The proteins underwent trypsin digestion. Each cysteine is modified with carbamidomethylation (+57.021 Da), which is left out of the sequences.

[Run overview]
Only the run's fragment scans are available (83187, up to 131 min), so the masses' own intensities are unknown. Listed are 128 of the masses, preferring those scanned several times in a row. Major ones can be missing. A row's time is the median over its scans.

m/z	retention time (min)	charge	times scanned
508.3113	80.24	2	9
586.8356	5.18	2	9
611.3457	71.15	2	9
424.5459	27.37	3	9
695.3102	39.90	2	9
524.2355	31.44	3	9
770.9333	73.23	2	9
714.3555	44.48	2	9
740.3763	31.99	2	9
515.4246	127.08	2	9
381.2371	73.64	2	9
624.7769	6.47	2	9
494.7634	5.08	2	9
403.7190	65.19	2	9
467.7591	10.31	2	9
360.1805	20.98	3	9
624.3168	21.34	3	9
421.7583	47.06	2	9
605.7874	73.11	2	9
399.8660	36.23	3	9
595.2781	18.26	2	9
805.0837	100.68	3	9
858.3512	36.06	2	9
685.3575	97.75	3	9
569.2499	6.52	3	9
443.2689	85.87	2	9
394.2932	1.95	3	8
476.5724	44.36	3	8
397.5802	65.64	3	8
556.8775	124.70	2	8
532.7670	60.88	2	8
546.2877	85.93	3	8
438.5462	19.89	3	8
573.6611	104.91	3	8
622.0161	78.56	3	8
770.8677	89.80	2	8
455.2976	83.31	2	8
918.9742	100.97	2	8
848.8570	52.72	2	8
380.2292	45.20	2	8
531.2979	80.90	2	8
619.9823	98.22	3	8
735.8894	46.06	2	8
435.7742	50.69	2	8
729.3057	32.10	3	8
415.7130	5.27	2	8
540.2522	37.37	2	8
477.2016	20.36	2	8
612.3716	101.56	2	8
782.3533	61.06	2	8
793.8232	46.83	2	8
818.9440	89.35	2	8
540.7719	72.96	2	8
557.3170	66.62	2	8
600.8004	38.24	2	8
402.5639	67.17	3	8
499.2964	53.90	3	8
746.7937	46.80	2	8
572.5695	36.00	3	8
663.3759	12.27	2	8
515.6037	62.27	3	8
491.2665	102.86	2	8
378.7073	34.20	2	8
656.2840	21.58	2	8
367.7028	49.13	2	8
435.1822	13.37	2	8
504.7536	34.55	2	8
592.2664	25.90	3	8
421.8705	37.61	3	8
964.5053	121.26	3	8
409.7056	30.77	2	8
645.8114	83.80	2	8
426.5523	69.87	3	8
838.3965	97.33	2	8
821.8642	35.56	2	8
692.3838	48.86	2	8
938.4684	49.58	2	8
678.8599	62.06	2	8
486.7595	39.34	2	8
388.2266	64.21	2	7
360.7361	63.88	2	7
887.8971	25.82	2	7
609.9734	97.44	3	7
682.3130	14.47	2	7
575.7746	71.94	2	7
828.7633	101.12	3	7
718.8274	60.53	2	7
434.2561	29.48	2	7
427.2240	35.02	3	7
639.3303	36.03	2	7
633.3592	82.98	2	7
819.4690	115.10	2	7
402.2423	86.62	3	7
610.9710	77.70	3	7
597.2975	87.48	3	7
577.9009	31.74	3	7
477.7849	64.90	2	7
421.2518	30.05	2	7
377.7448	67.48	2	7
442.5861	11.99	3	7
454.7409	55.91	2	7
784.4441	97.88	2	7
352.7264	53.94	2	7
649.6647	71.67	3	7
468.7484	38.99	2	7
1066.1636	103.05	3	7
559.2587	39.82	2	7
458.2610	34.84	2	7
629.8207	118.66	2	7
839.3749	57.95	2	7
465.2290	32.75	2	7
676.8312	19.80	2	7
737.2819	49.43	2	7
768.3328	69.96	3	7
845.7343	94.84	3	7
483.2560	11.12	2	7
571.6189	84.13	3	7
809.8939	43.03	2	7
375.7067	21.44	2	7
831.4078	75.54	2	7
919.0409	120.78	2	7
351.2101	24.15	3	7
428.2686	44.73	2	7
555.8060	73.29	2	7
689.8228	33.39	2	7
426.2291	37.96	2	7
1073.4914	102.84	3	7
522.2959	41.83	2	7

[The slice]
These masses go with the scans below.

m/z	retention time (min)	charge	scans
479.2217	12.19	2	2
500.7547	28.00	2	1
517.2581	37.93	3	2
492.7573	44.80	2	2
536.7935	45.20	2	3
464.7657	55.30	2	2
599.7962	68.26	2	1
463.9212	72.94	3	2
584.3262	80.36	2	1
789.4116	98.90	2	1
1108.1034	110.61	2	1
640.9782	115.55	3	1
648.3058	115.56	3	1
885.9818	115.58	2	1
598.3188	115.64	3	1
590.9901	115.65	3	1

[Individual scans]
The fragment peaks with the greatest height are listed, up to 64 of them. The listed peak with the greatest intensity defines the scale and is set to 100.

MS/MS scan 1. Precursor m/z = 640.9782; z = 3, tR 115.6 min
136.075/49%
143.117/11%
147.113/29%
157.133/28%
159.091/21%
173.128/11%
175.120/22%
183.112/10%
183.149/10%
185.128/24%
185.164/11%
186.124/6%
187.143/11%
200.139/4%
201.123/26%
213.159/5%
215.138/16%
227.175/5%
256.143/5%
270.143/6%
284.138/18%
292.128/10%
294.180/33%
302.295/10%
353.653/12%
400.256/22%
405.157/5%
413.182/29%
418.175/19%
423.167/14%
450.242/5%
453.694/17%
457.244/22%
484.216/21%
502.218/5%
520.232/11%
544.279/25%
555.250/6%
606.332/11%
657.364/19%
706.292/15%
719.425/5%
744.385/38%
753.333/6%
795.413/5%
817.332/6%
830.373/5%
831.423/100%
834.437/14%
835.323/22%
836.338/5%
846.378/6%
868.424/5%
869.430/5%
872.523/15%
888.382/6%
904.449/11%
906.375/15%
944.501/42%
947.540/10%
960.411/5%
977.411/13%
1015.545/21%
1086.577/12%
What it could be:
1) QYMPWEAALSSLSYFK - confident, 99%
Peak annotations: immonium Y (136.075); y1 (147.113); internal-AL-CO (157.133); immonium W (159.091); internal-LS-CO (173.128); internal-LS-H2O (183.112); internal-AL (185.128); internal-LS (201.123); internal-PW-CO (256.143); internal-PW (284.138); b2 (292.128); y2 (294.180); b3-H2O (405.157); internal-PWE (413.182); b3 (423.167); y3 (457.244); internal-PWEA (484.216); b4-H2O (502.218); b4 (520.232); y4 (544.279); y5 (657.364); b5 (706.292); y6 (744.385); b6-H2O (817.332); y7 (831.423); b7-H2O (888.382); b7 (906.375); y8 (944.501); b8 (977.411); y9 (1015.545); y10 (1086.577)

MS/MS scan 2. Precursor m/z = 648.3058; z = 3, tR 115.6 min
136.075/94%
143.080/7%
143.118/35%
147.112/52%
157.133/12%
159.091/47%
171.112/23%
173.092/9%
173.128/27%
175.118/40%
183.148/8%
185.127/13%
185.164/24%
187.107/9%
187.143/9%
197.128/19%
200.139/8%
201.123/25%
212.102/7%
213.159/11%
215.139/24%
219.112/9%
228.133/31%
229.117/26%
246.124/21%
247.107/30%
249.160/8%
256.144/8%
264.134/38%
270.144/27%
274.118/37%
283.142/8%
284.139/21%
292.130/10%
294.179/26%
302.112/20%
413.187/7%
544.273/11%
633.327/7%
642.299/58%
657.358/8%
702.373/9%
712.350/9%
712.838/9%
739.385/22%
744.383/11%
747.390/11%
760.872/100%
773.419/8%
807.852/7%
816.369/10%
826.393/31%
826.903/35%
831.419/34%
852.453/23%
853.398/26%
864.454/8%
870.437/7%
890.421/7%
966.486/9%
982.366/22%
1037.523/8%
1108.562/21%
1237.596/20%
What it could be: not identified

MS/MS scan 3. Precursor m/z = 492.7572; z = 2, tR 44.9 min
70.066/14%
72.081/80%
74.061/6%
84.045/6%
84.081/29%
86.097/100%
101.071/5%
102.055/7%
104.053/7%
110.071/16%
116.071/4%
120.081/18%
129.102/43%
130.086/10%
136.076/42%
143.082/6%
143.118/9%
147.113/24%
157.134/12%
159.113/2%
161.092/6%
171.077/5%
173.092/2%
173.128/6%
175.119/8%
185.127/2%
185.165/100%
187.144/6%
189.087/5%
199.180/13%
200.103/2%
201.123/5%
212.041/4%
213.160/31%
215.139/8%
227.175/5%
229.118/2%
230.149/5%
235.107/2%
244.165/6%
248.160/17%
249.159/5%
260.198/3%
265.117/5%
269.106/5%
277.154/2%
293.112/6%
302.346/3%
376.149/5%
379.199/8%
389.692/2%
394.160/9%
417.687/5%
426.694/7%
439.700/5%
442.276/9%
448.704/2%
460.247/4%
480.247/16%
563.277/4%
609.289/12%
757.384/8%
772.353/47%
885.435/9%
What it could be:
1) VLYETMTK - confident, 99%
Peak annotations: immonium V (72.081); immonium T (74.061); immonium E-H2O (84.045); immonium K-NH3 (84.081); immonium L/I (86.097); immonium E (102.055); immonium M (104.053); y1-H2O (129.102); y1-NH3 (130.086); immonium Y (136.076); y1 (147.113); a2 (185.165); b2 (213.160); y2-H2O (230.149); y2 (248.160); internal-LY-CO (249.159); internal-YE-CO (265.117); internal-LY (277.154); internal-YE (293.112); internal-YET-H2O (376.149); y3 (379.199); internal-YET (394.160); y4 (480.247); y5 (609.289); y6 (772.353); y7 (885.435)

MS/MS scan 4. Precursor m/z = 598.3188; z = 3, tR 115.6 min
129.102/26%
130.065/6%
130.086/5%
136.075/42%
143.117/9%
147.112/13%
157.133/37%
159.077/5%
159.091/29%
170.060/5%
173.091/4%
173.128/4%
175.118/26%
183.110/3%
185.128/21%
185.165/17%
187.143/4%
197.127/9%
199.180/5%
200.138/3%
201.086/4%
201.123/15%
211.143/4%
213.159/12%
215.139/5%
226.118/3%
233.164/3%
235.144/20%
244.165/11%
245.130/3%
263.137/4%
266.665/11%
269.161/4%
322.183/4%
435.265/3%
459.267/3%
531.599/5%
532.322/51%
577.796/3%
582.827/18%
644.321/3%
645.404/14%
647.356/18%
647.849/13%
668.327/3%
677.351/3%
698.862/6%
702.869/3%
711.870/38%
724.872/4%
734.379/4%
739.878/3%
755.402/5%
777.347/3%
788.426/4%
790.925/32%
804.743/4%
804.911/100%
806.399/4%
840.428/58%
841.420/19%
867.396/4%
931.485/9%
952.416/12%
What it could be:
1) LAWEEPFGPVLPFIR with a sodium ion in place of a proton (+21.982 Da) (unlocalised) - probable, 90%
Peak annotations: a2 (157.133); immonium W (159.091); y1 (175.118); b2 (185.128); internal-VL-CO (185.165); internal-PV (197.127); internal-LP (211.143); internal-VL (213.159); internal-PF (245.130); y4++ (266.665); y3 (435.265); y4 (532.322); y5 (645.404); y11++ (647.356); y12-H2O++ (702.869); y12++ (711.870); y13++ (804.911); y14++ (840.428); b8 (952.416)

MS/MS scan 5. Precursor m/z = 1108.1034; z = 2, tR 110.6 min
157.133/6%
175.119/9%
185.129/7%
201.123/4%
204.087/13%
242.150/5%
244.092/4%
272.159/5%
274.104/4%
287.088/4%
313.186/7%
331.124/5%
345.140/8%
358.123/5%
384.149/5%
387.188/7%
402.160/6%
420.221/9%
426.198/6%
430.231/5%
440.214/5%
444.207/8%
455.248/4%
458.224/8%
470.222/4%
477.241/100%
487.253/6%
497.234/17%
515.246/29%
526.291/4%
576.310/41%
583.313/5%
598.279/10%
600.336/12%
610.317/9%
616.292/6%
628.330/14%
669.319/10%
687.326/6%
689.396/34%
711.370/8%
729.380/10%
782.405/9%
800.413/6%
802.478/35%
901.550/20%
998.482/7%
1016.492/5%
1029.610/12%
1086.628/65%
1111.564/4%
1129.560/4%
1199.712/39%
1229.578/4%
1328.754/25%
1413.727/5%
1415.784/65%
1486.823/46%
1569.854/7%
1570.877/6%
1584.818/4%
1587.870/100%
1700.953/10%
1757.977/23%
What it could be:
1) ALSDAGITASELGQVLLVGGSTR - confident, 99%
Peak annotations: a2 (157.133); y1 (175.119); b2 (185.129); internal-LS (201.123); internal-AGI (242.150); internal-DAG (244.092); b3 (272.159); internal-SDA (274.104); internal-SDAG (331.124); b4 (387.188); y4 (420.221); a5 (430.231); b5-H2O (440.214); b5 (458.224); y5 (477.241); a6 (487.253); b6-H2O (497.234); b6 (515.246); y6 (576.310); a7 (600.336); b7-H2O (610.317); b7 (628.330); y7 (689.396); b8-H2O (711.370); b8 (729.380); b9-H2O (782.405); b9 (800.413); y8 (802.478); y9 (901.550); b11-H2O (998.482); b11 (1016.492); y10 (1029.610); y11 (1086.628); b12-H2O (1111.564); y12 (1199.712); y13 (1328.754); b15 (1413.727); y14 (1415.784); y15 (1486.823); y16-H2O (1569.854); y16 (1587.870); y17 (1700.953); y18 (1757.977)

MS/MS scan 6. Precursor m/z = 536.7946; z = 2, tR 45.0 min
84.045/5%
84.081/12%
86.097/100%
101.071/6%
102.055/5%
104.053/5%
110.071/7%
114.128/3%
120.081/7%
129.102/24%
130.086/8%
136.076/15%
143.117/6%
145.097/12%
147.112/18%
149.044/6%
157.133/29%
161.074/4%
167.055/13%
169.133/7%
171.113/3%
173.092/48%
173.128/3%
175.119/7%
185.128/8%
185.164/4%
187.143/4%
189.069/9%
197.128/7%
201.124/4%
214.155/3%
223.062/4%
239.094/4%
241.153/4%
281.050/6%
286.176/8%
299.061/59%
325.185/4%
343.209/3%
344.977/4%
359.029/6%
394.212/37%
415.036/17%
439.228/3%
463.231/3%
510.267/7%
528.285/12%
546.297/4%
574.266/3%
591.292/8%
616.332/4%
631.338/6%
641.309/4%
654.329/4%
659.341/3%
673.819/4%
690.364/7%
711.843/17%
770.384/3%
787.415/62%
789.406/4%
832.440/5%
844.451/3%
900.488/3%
What it could be:
1) TAIPVQNAMK - confident, 99%
Peak annotations: immonium Q-NH3 (84.045); immonium K-NH3 (84.081); immonium L/I (86.097); immonium Q (101.071); immonium M (104.053); y1-H2O (129.102); y1-NH3 (130.086); a2 (145.097); y1 (147.112); internal-AI-CO (157.133); internal-PV-CO (169.133); b2 (173.092); internal-AI (185.128); internal-PV (197.128); b3 (286.176); internal-PVQ (325.185); y7++ (394.212); internal-PVQN (439.228); y4 (463.231); internal-PVQNA (510.267); precursor-NH3++ (528.285); y5-NH3 (574.266); y5 (591.292); internal-PVQNAM (641.309); y6 (690.364); y7-NH3 (770.384); y7 (787.415); y8 (900.488)

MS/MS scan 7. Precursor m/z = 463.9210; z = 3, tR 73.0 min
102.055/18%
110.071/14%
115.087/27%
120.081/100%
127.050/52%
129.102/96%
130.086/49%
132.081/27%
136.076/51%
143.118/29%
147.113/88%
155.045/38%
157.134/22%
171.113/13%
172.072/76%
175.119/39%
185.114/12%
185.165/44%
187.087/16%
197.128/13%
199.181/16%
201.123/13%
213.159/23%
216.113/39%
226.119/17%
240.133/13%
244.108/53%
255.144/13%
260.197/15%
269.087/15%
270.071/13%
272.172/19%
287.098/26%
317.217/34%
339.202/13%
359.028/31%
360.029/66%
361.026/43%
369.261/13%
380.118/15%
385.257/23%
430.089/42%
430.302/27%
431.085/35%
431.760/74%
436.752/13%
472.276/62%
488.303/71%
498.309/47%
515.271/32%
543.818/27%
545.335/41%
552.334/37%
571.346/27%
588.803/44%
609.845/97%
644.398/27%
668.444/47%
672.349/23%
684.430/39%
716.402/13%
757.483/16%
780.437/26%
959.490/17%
What it could be:
1) GNDQIRFELGIK - confident, 99%
Peak annotations: immonium E (102.055); immonium F (120.081); y1-H2O (129.102); y1-NH3 (130.086); y1 (147.113); b2-NH3 (155.045); b2 (172.072); y2 (260.197); b3-H2O (269.087); b3-NH3 (270.071); b3 (287.098); y3 (317.217); y4 (430.302); y7++ (431.760); y8++ (488.303); y9-NH3++ (543.818); y9++ (552.334); y10++ (609.845)

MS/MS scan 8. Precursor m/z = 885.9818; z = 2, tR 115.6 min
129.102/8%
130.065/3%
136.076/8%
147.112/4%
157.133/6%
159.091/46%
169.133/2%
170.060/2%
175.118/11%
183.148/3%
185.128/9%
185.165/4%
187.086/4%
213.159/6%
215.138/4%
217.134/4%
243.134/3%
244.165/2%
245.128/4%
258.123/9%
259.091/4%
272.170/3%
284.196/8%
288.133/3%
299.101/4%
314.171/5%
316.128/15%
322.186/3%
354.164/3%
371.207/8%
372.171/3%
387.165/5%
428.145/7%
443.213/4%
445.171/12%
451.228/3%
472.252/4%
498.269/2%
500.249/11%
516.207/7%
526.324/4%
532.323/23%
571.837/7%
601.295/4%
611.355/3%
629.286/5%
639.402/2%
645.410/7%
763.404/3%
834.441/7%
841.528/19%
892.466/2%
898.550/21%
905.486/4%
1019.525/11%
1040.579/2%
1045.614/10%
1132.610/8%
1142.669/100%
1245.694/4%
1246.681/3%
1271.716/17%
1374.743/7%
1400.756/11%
Against scan 4, this peptide measures about 21.99 Da lighter. Recurring here: scan 4's b2, y1, y4 and y5.
What it could be:
1) LAWEEPFGPVLPFIR - confident, 99%
Peak annotations: a2 (157.133); immonium W (159.091); y1 (175.118); b2 (185.128); internal-VL-CO (185.165); internal-VL (213.159); internal-PF-CO (217.134); internal-PF (245.128); internal-AW (258.123); internal-EE (259.091); internal-WE-CO (288.133); internal-WE (316.128); b3 (371.207); internal-AWE (387.165); internal-WEE (445.171); a4 (472.252); internal-PFGPV (498.269); b4 (500.249); internal-AWEE (516.207); y4 (532.323); y10++ (571.837); a5 (601.295); internal-PFGPVL (611.355); b5 (629.286); y5 (645.410); y7 (841.528); y8 (898.550); y9 (1045.614); y10 (1142.669); y11 (1271.716); y12 (1400.756)

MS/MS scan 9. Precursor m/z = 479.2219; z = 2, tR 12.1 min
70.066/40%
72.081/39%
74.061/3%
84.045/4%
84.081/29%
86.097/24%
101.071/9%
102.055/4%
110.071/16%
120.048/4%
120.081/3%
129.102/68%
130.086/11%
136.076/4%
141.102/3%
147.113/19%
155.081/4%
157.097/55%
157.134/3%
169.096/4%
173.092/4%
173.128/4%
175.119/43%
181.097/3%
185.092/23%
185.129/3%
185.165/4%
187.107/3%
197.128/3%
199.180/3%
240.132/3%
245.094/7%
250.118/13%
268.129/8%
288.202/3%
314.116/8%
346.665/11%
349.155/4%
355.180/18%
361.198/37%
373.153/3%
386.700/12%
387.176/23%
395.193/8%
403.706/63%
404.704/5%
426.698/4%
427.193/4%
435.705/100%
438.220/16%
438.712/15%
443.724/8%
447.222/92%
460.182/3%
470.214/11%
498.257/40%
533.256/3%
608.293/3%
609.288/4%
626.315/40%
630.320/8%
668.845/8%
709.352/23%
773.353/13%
What it could be:
1) SPM(ox)QHWR - confident, 99%
Peak annotations: immonium P (70.066); immonium Q-NH3 (84.045); immonium Q (101.071); immonium H (110.071); a2 (157.097); y1 (175.119); b2 (185.092); internal-PM(ox) (245.094); b3-CH4SO (268.129); b3-H2O (314.116); y5-CH4SO++ (355.180); y2 (361.198); internal-PM(ox)Q (373.153); y5++ (387.176); y6-CH4SO++ (403.706); y6-NH3++ (427.193); y6++ (435.705); precursor-CH4SO++ (447.222); b4 (460.182); precursor-H2O++ (470.214); y3 (498.257); y4-NH3 (609.288); y4 (626.315); y5-CH4SO (709.352); y5 (773.353)

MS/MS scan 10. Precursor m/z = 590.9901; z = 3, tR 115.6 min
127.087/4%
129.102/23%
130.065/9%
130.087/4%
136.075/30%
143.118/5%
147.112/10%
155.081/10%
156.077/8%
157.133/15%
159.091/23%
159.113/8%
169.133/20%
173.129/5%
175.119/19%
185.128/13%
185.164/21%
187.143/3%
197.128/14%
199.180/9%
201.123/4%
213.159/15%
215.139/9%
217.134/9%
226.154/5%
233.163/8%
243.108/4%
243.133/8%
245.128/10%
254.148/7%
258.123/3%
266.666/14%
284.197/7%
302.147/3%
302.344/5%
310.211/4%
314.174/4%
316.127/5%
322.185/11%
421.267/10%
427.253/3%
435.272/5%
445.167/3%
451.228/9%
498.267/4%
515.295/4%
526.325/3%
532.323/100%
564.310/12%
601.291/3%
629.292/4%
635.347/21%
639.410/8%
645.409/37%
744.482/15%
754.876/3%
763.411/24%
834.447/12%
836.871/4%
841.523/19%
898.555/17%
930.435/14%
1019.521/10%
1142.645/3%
Same neutral mass as scan 8, at another charge and at about the same time. Shared peaks include scan 8's b2, b5, y1, y4, y5, y7 and y8.
What it could be:
1) LAWEEPFGPVLPFIR - confident, 99%
Peak annotations: internal-GP-CO (127.087); internal-GP (155.081); a2 (157.133); immonium W (159.091); internal-PV-CO (169.133); y1 (175.119); b2 (185.128); internal-VL-CO (185.164); internal-PV (197.128); internal-VL (213.159); internal-PF-CO (217.134); internal-PF (245.128); internal-GPV (254.148); internal-AW (258.123); y4++ (266.666); internal-PVL (310.211); internal-WE (316.127); y7++ (421.267); y3 (435.272); internal-PFGPV (498.267); y4-NH3 (515.295); y4 (532.323); b5 (629.292); y5 (645.409); y6 (744.482); y7 (841.523); y8 (898.555); b8 (930.435)

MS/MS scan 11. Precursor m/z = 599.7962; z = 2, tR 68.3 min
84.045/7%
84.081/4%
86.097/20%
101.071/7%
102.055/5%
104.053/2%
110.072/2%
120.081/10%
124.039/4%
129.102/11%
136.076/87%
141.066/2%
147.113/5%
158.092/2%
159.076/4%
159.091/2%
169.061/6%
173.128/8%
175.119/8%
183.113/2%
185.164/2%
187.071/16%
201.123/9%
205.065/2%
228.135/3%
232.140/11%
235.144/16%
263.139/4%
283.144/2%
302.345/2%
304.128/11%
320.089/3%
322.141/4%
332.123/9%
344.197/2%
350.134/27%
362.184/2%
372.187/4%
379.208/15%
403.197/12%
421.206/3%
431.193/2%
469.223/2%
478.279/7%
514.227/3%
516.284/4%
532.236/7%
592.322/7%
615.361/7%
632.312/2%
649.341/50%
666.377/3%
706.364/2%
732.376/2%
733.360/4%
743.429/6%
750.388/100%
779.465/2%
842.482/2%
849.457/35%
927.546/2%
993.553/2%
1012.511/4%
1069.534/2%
What it could be:
1) EGYVTGNVFGR - confident, 99%
Peak annotations: immonium E-H2O (84.045); a1 (102.055); immonium F (120.081); immonium Y (136.076); y1-NH3 (158.092); a2 (159.076); b2-H2O (169.061); y1 (175.119); b2 (187.071); y2 (232.140); internal-YV-CO (235.144); internal-YV (263.139); a3 (322.141); b3-H2O (332.123); b3 (350.134); y3-NH3 (362.184); internal-VTGN (372.187); y3 (379.208); internal-GYVT (421.206); b4-H2O (431.193); y4 (478.279); b5-H2O (532.236); y5 (592.322); y6-NH3 (632.312); y6 (649.341); y7-H2O (732.376); y7-NH3 (733.360); y7 (750.388); y8 (849.457); y9 (1012.511); y10 (1069.534)
Probably mixed in: TVHMMPMQVQVQVNR/3 at m/z 599.97, with b2 (201.123); b4 (469.223); y4 (516.284); y5 (615.361); y7 (842.482)

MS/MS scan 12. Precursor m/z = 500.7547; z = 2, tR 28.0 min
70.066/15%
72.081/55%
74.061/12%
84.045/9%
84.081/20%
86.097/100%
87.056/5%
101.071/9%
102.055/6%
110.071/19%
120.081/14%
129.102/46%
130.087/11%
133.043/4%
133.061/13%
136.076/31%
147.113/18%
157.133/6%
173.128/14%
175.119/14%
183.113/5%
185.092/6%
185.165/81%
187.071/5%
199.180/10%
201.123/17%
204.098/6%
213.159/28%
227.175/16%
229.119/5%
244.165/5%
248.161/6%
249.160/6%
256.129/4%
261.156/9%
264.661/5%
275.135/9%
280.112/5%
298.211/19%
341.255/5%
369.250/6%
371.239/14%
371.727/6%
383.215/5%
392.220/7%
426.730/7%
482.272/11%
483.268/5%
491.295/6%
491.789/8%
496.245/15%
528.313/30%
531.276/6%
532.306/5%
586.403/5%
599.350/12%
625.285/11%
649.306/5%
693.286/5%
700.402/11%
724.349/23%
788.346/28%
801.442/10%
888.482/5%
Relative to scan 3, this peptide measures about 16.00 Da heavier. The peaks in common include that scan's b2, y1 and y2. Moved by the same mass: scan 3's y4 to 496.245, y5 to 625.285, y6 to 788.346.
What it could be:
1) VLYETM(ox)TK - confident, 99%
Peak annotations: immonium V (72.081); immonium T (74.061); immonium E-H2O (84.045); immonium K-NH3 (84.081); immonium L/I (86.097); immonium E (102.055); y1-H2O (129.102); y1-NH3 (130.087); immonium Y (136.076); y1 (147.113); a2 (185.165); b2 (213.159); y2 (248.161); y4 (496.245); y5 (625.285); y6-CH4SO (724.349); y6 (788.346)
Probably mixed in: LSTTAPAVNK/2 at m/z 501.28, with b2 (201.123); y2 (261.156); y5 (528.313); y6 (599.350); y7 (700.402); y8 (801.442); y9 (888.482)

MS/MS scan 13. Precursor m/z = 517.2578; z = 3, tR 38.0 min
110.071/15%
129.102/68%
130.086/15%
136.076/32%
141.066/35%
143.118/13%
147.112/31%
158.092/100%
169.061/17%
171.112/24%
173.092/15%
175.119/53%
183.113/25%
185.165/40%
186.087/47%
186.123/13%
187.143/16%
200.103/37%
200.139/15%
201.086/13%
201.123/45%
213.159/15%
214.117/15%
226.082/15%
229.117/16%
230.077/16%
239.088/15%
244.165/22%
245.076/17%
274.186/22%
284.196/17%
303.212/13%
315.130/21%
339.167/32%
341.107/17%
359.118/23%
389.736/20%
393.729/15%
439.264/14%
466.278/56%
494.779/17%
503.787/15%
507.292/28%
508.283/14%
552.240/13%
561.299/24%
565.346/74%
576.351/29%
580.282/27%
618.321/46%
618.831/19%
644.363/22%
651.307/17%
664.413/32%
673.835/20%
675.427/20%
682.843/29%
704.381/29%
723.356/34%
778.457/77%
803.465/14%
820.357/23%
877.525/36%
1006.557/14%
What it could be:
1) NAENDEVNVVYKR - confident, 99%
Peak annotations: immonium Y (136.076); a2 (158.092); b2-NH3 (169.061); internal-AE-CO (173.092); y1 (175.119); b2 (186.087); internal-VN-CO (186.123); internal-AE (201.086); internal-EV-CO (201.123); internal-VN (214.117); internal-EV (229.117); internal-ND (230.077); internal-DE (245.076); y2 (303.212); b3 (315.130); internal-END-H2O (341.107); internal-END (359.118); y6++ (389.736); y7++ (439.264); y3 (466.278); y8-H2O++ (494.779); y8++ (503.787); y9++ (561.299); y4 (565.346); y10++ (618.321); y5 (664.413); y11-H2O++ (673.835); y11++ (682.843); y6 (778.457); y7 (877.525)

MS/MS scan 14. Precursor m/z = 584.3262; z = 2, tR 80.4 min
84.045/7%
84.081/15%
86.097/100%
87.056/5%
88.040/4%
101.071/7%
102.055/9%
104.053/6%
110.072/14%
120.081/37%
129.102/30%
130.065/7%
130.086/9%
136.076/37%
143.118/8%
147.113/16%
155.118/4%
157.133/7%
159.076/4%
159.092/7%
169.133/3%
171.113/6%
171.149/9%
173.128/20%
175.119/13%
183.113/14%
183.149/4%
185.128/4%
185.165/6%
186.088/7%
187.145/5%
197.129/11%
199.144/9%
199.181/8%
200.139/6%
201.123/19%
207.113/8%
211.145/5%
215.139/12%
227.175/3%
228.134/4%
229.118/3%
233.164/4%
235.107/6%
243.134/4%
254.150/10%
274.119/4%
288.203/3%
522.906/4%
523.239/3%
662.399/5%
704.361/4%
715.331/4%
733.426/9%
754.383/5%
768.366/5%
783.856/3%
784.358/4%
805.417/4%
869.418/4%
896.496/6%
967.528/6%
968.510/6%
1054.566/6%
What it could be:
1) LSAYATMALVK - confident, 99%
Peak annotations: immonium K-NH3 (84.081); immonium L/I (86.097); immonium M (104.053); y1-H2O (129.102); y1-NH3 (130.086); immonium Y (136.076); y1 (147.113); internal-AL-CO (157.133); internal-SA (159.076); a2 (173.128); b2-H2O (183.113); internal-AL (185.128); b2 (201.123); internal-AY-CO (207.113); internal-AY (235.107); b3-H2O (254.150); y6 (662.399); y7 (733.426); y8 (896.496); y9 (967.528); y10 (1054.566)

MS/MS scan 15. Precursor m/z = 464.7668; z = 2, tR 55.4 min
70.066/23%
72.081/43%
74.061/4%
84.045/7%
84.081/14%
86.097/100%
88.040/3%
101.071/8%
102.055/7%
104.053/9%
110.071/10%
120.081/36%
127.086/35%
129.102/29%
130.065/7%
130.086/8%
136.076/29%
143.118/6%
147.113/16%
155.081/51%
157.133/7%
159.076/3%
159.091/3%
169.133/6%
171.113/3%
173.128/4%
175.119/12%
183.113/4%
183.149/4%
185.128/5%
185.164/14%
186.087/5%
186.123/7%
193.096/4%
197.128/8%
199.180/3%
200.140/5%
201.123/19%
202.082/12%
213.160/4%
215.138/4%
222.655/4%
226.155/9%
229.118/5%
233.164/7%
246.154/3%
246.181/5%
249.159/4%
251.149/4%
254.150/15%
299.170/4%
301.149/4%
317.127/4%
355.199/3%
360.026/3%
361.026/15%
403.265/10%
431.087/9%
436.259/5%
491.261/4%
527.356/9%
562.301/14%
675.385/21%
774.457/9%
What it could be:
1) GPVLANMVK - confident, 99%
Peak annotations: immonium P (70.066); immonium V (72.081); immonium K-NH3 (84.081); immonium L/I (86.097); immonium M (104.053); a2 (127.086); y1-H2O (129.102); y1-NH3 (130.086); y1 (147.113); b2 (155.081); internal-LA-CO (157.133); internal-PV-CO (169.133); internal-LA (185.128); internal-VL-CO (185.164); internal-AN (186.087); internal-PV (197.128); internal-VL (213.160); a3 (226.155); y2 (246.181); b3 (254.150); internal-LAN (299.170); internal-ANM (317.127); y8++ (436.259); y4 (491.261); y5 (562.301); y6 (675.385); y7 (774.457)

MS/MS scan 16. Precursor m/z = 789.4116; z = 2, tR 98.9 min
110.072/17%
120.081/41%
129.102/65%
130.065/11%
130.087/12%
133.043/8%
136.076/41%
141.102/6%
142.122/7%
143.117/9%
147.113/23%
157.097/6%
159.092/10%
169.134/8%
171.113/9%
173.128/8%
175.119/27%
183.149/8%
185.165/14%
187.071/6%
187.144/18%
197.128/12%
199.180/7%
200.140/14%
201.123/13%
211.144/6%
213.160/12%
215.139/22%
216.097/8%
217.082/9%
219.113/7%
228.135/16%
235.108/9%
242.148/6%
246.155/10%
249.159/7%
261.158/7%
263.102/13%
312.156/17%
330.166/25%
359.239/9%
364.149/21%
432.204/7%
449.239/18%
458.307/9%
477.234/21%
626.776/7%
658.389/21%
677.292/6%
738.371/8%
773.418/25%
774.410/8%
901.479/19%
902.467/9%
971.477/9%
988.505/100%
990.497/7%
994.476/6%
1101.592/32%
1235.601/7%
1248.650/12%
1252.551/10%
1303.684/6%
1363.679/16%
What it could be:
1) ITDFLSQDAEVIAR - confident, 99%
Peak annotations: immonium F (120.081); internal-LS-CO (173.128); y1 (175.119); internal-VI-CO (185.165); internal-DA (187.071); a2 (187.144); b2-H2O (197.128); internal-LS (201.123); internal-VI (213.160); b2 (215.139); internal-SQ (216.097); internal-TD (217.082); internal-DF-CO (235.108); y2 (246.155); internal-FL (261.158); internal-DF (263.102); b3-H2O (312.156); b3 (330.166); y3 (359.239); internal-TDF (364.149); a4 (449.239); y4 (458.307); b4 (477.234); y6 (658.389); y7 (773.418); y8 (901.479); y9-NH3 (971.477); y9 (988.505); y10 (1101.592); y11 (1248.650); y12 (1363.679)

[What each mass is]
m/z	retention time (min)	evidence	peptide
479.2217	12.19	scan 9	SPM(ox)QHWR
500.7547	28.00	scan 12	VLYETM(ox)TK
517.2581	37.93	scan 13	NAENDEVNVVYKR
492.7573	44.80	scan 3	VLYETMTK
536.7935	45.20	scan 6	TAIPVQNAMK
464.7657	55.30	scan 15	GPVLANMVK
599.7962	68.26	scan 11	EGYVTGNVFGR
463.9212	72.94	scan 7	GNDQIRFELGIK
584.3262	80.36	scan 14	LSAYATMALVK
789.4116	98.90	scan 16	ITDFLSQDAEVIAR
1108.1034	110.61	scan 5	ALSDAGITASELGQVLLVGGSTR
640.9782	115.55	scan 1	QYMPWEAALSSLSYFK
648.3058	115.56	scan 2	unknown
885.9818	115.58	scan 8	LAWEEPFGPVLPFIR
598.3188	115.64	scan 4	LAWEEPFGPVLPFIR + a sodium ion in place of a proton (+21.982 Da) (site open)
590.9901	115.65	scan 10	LAWEEPFGPVLPFIR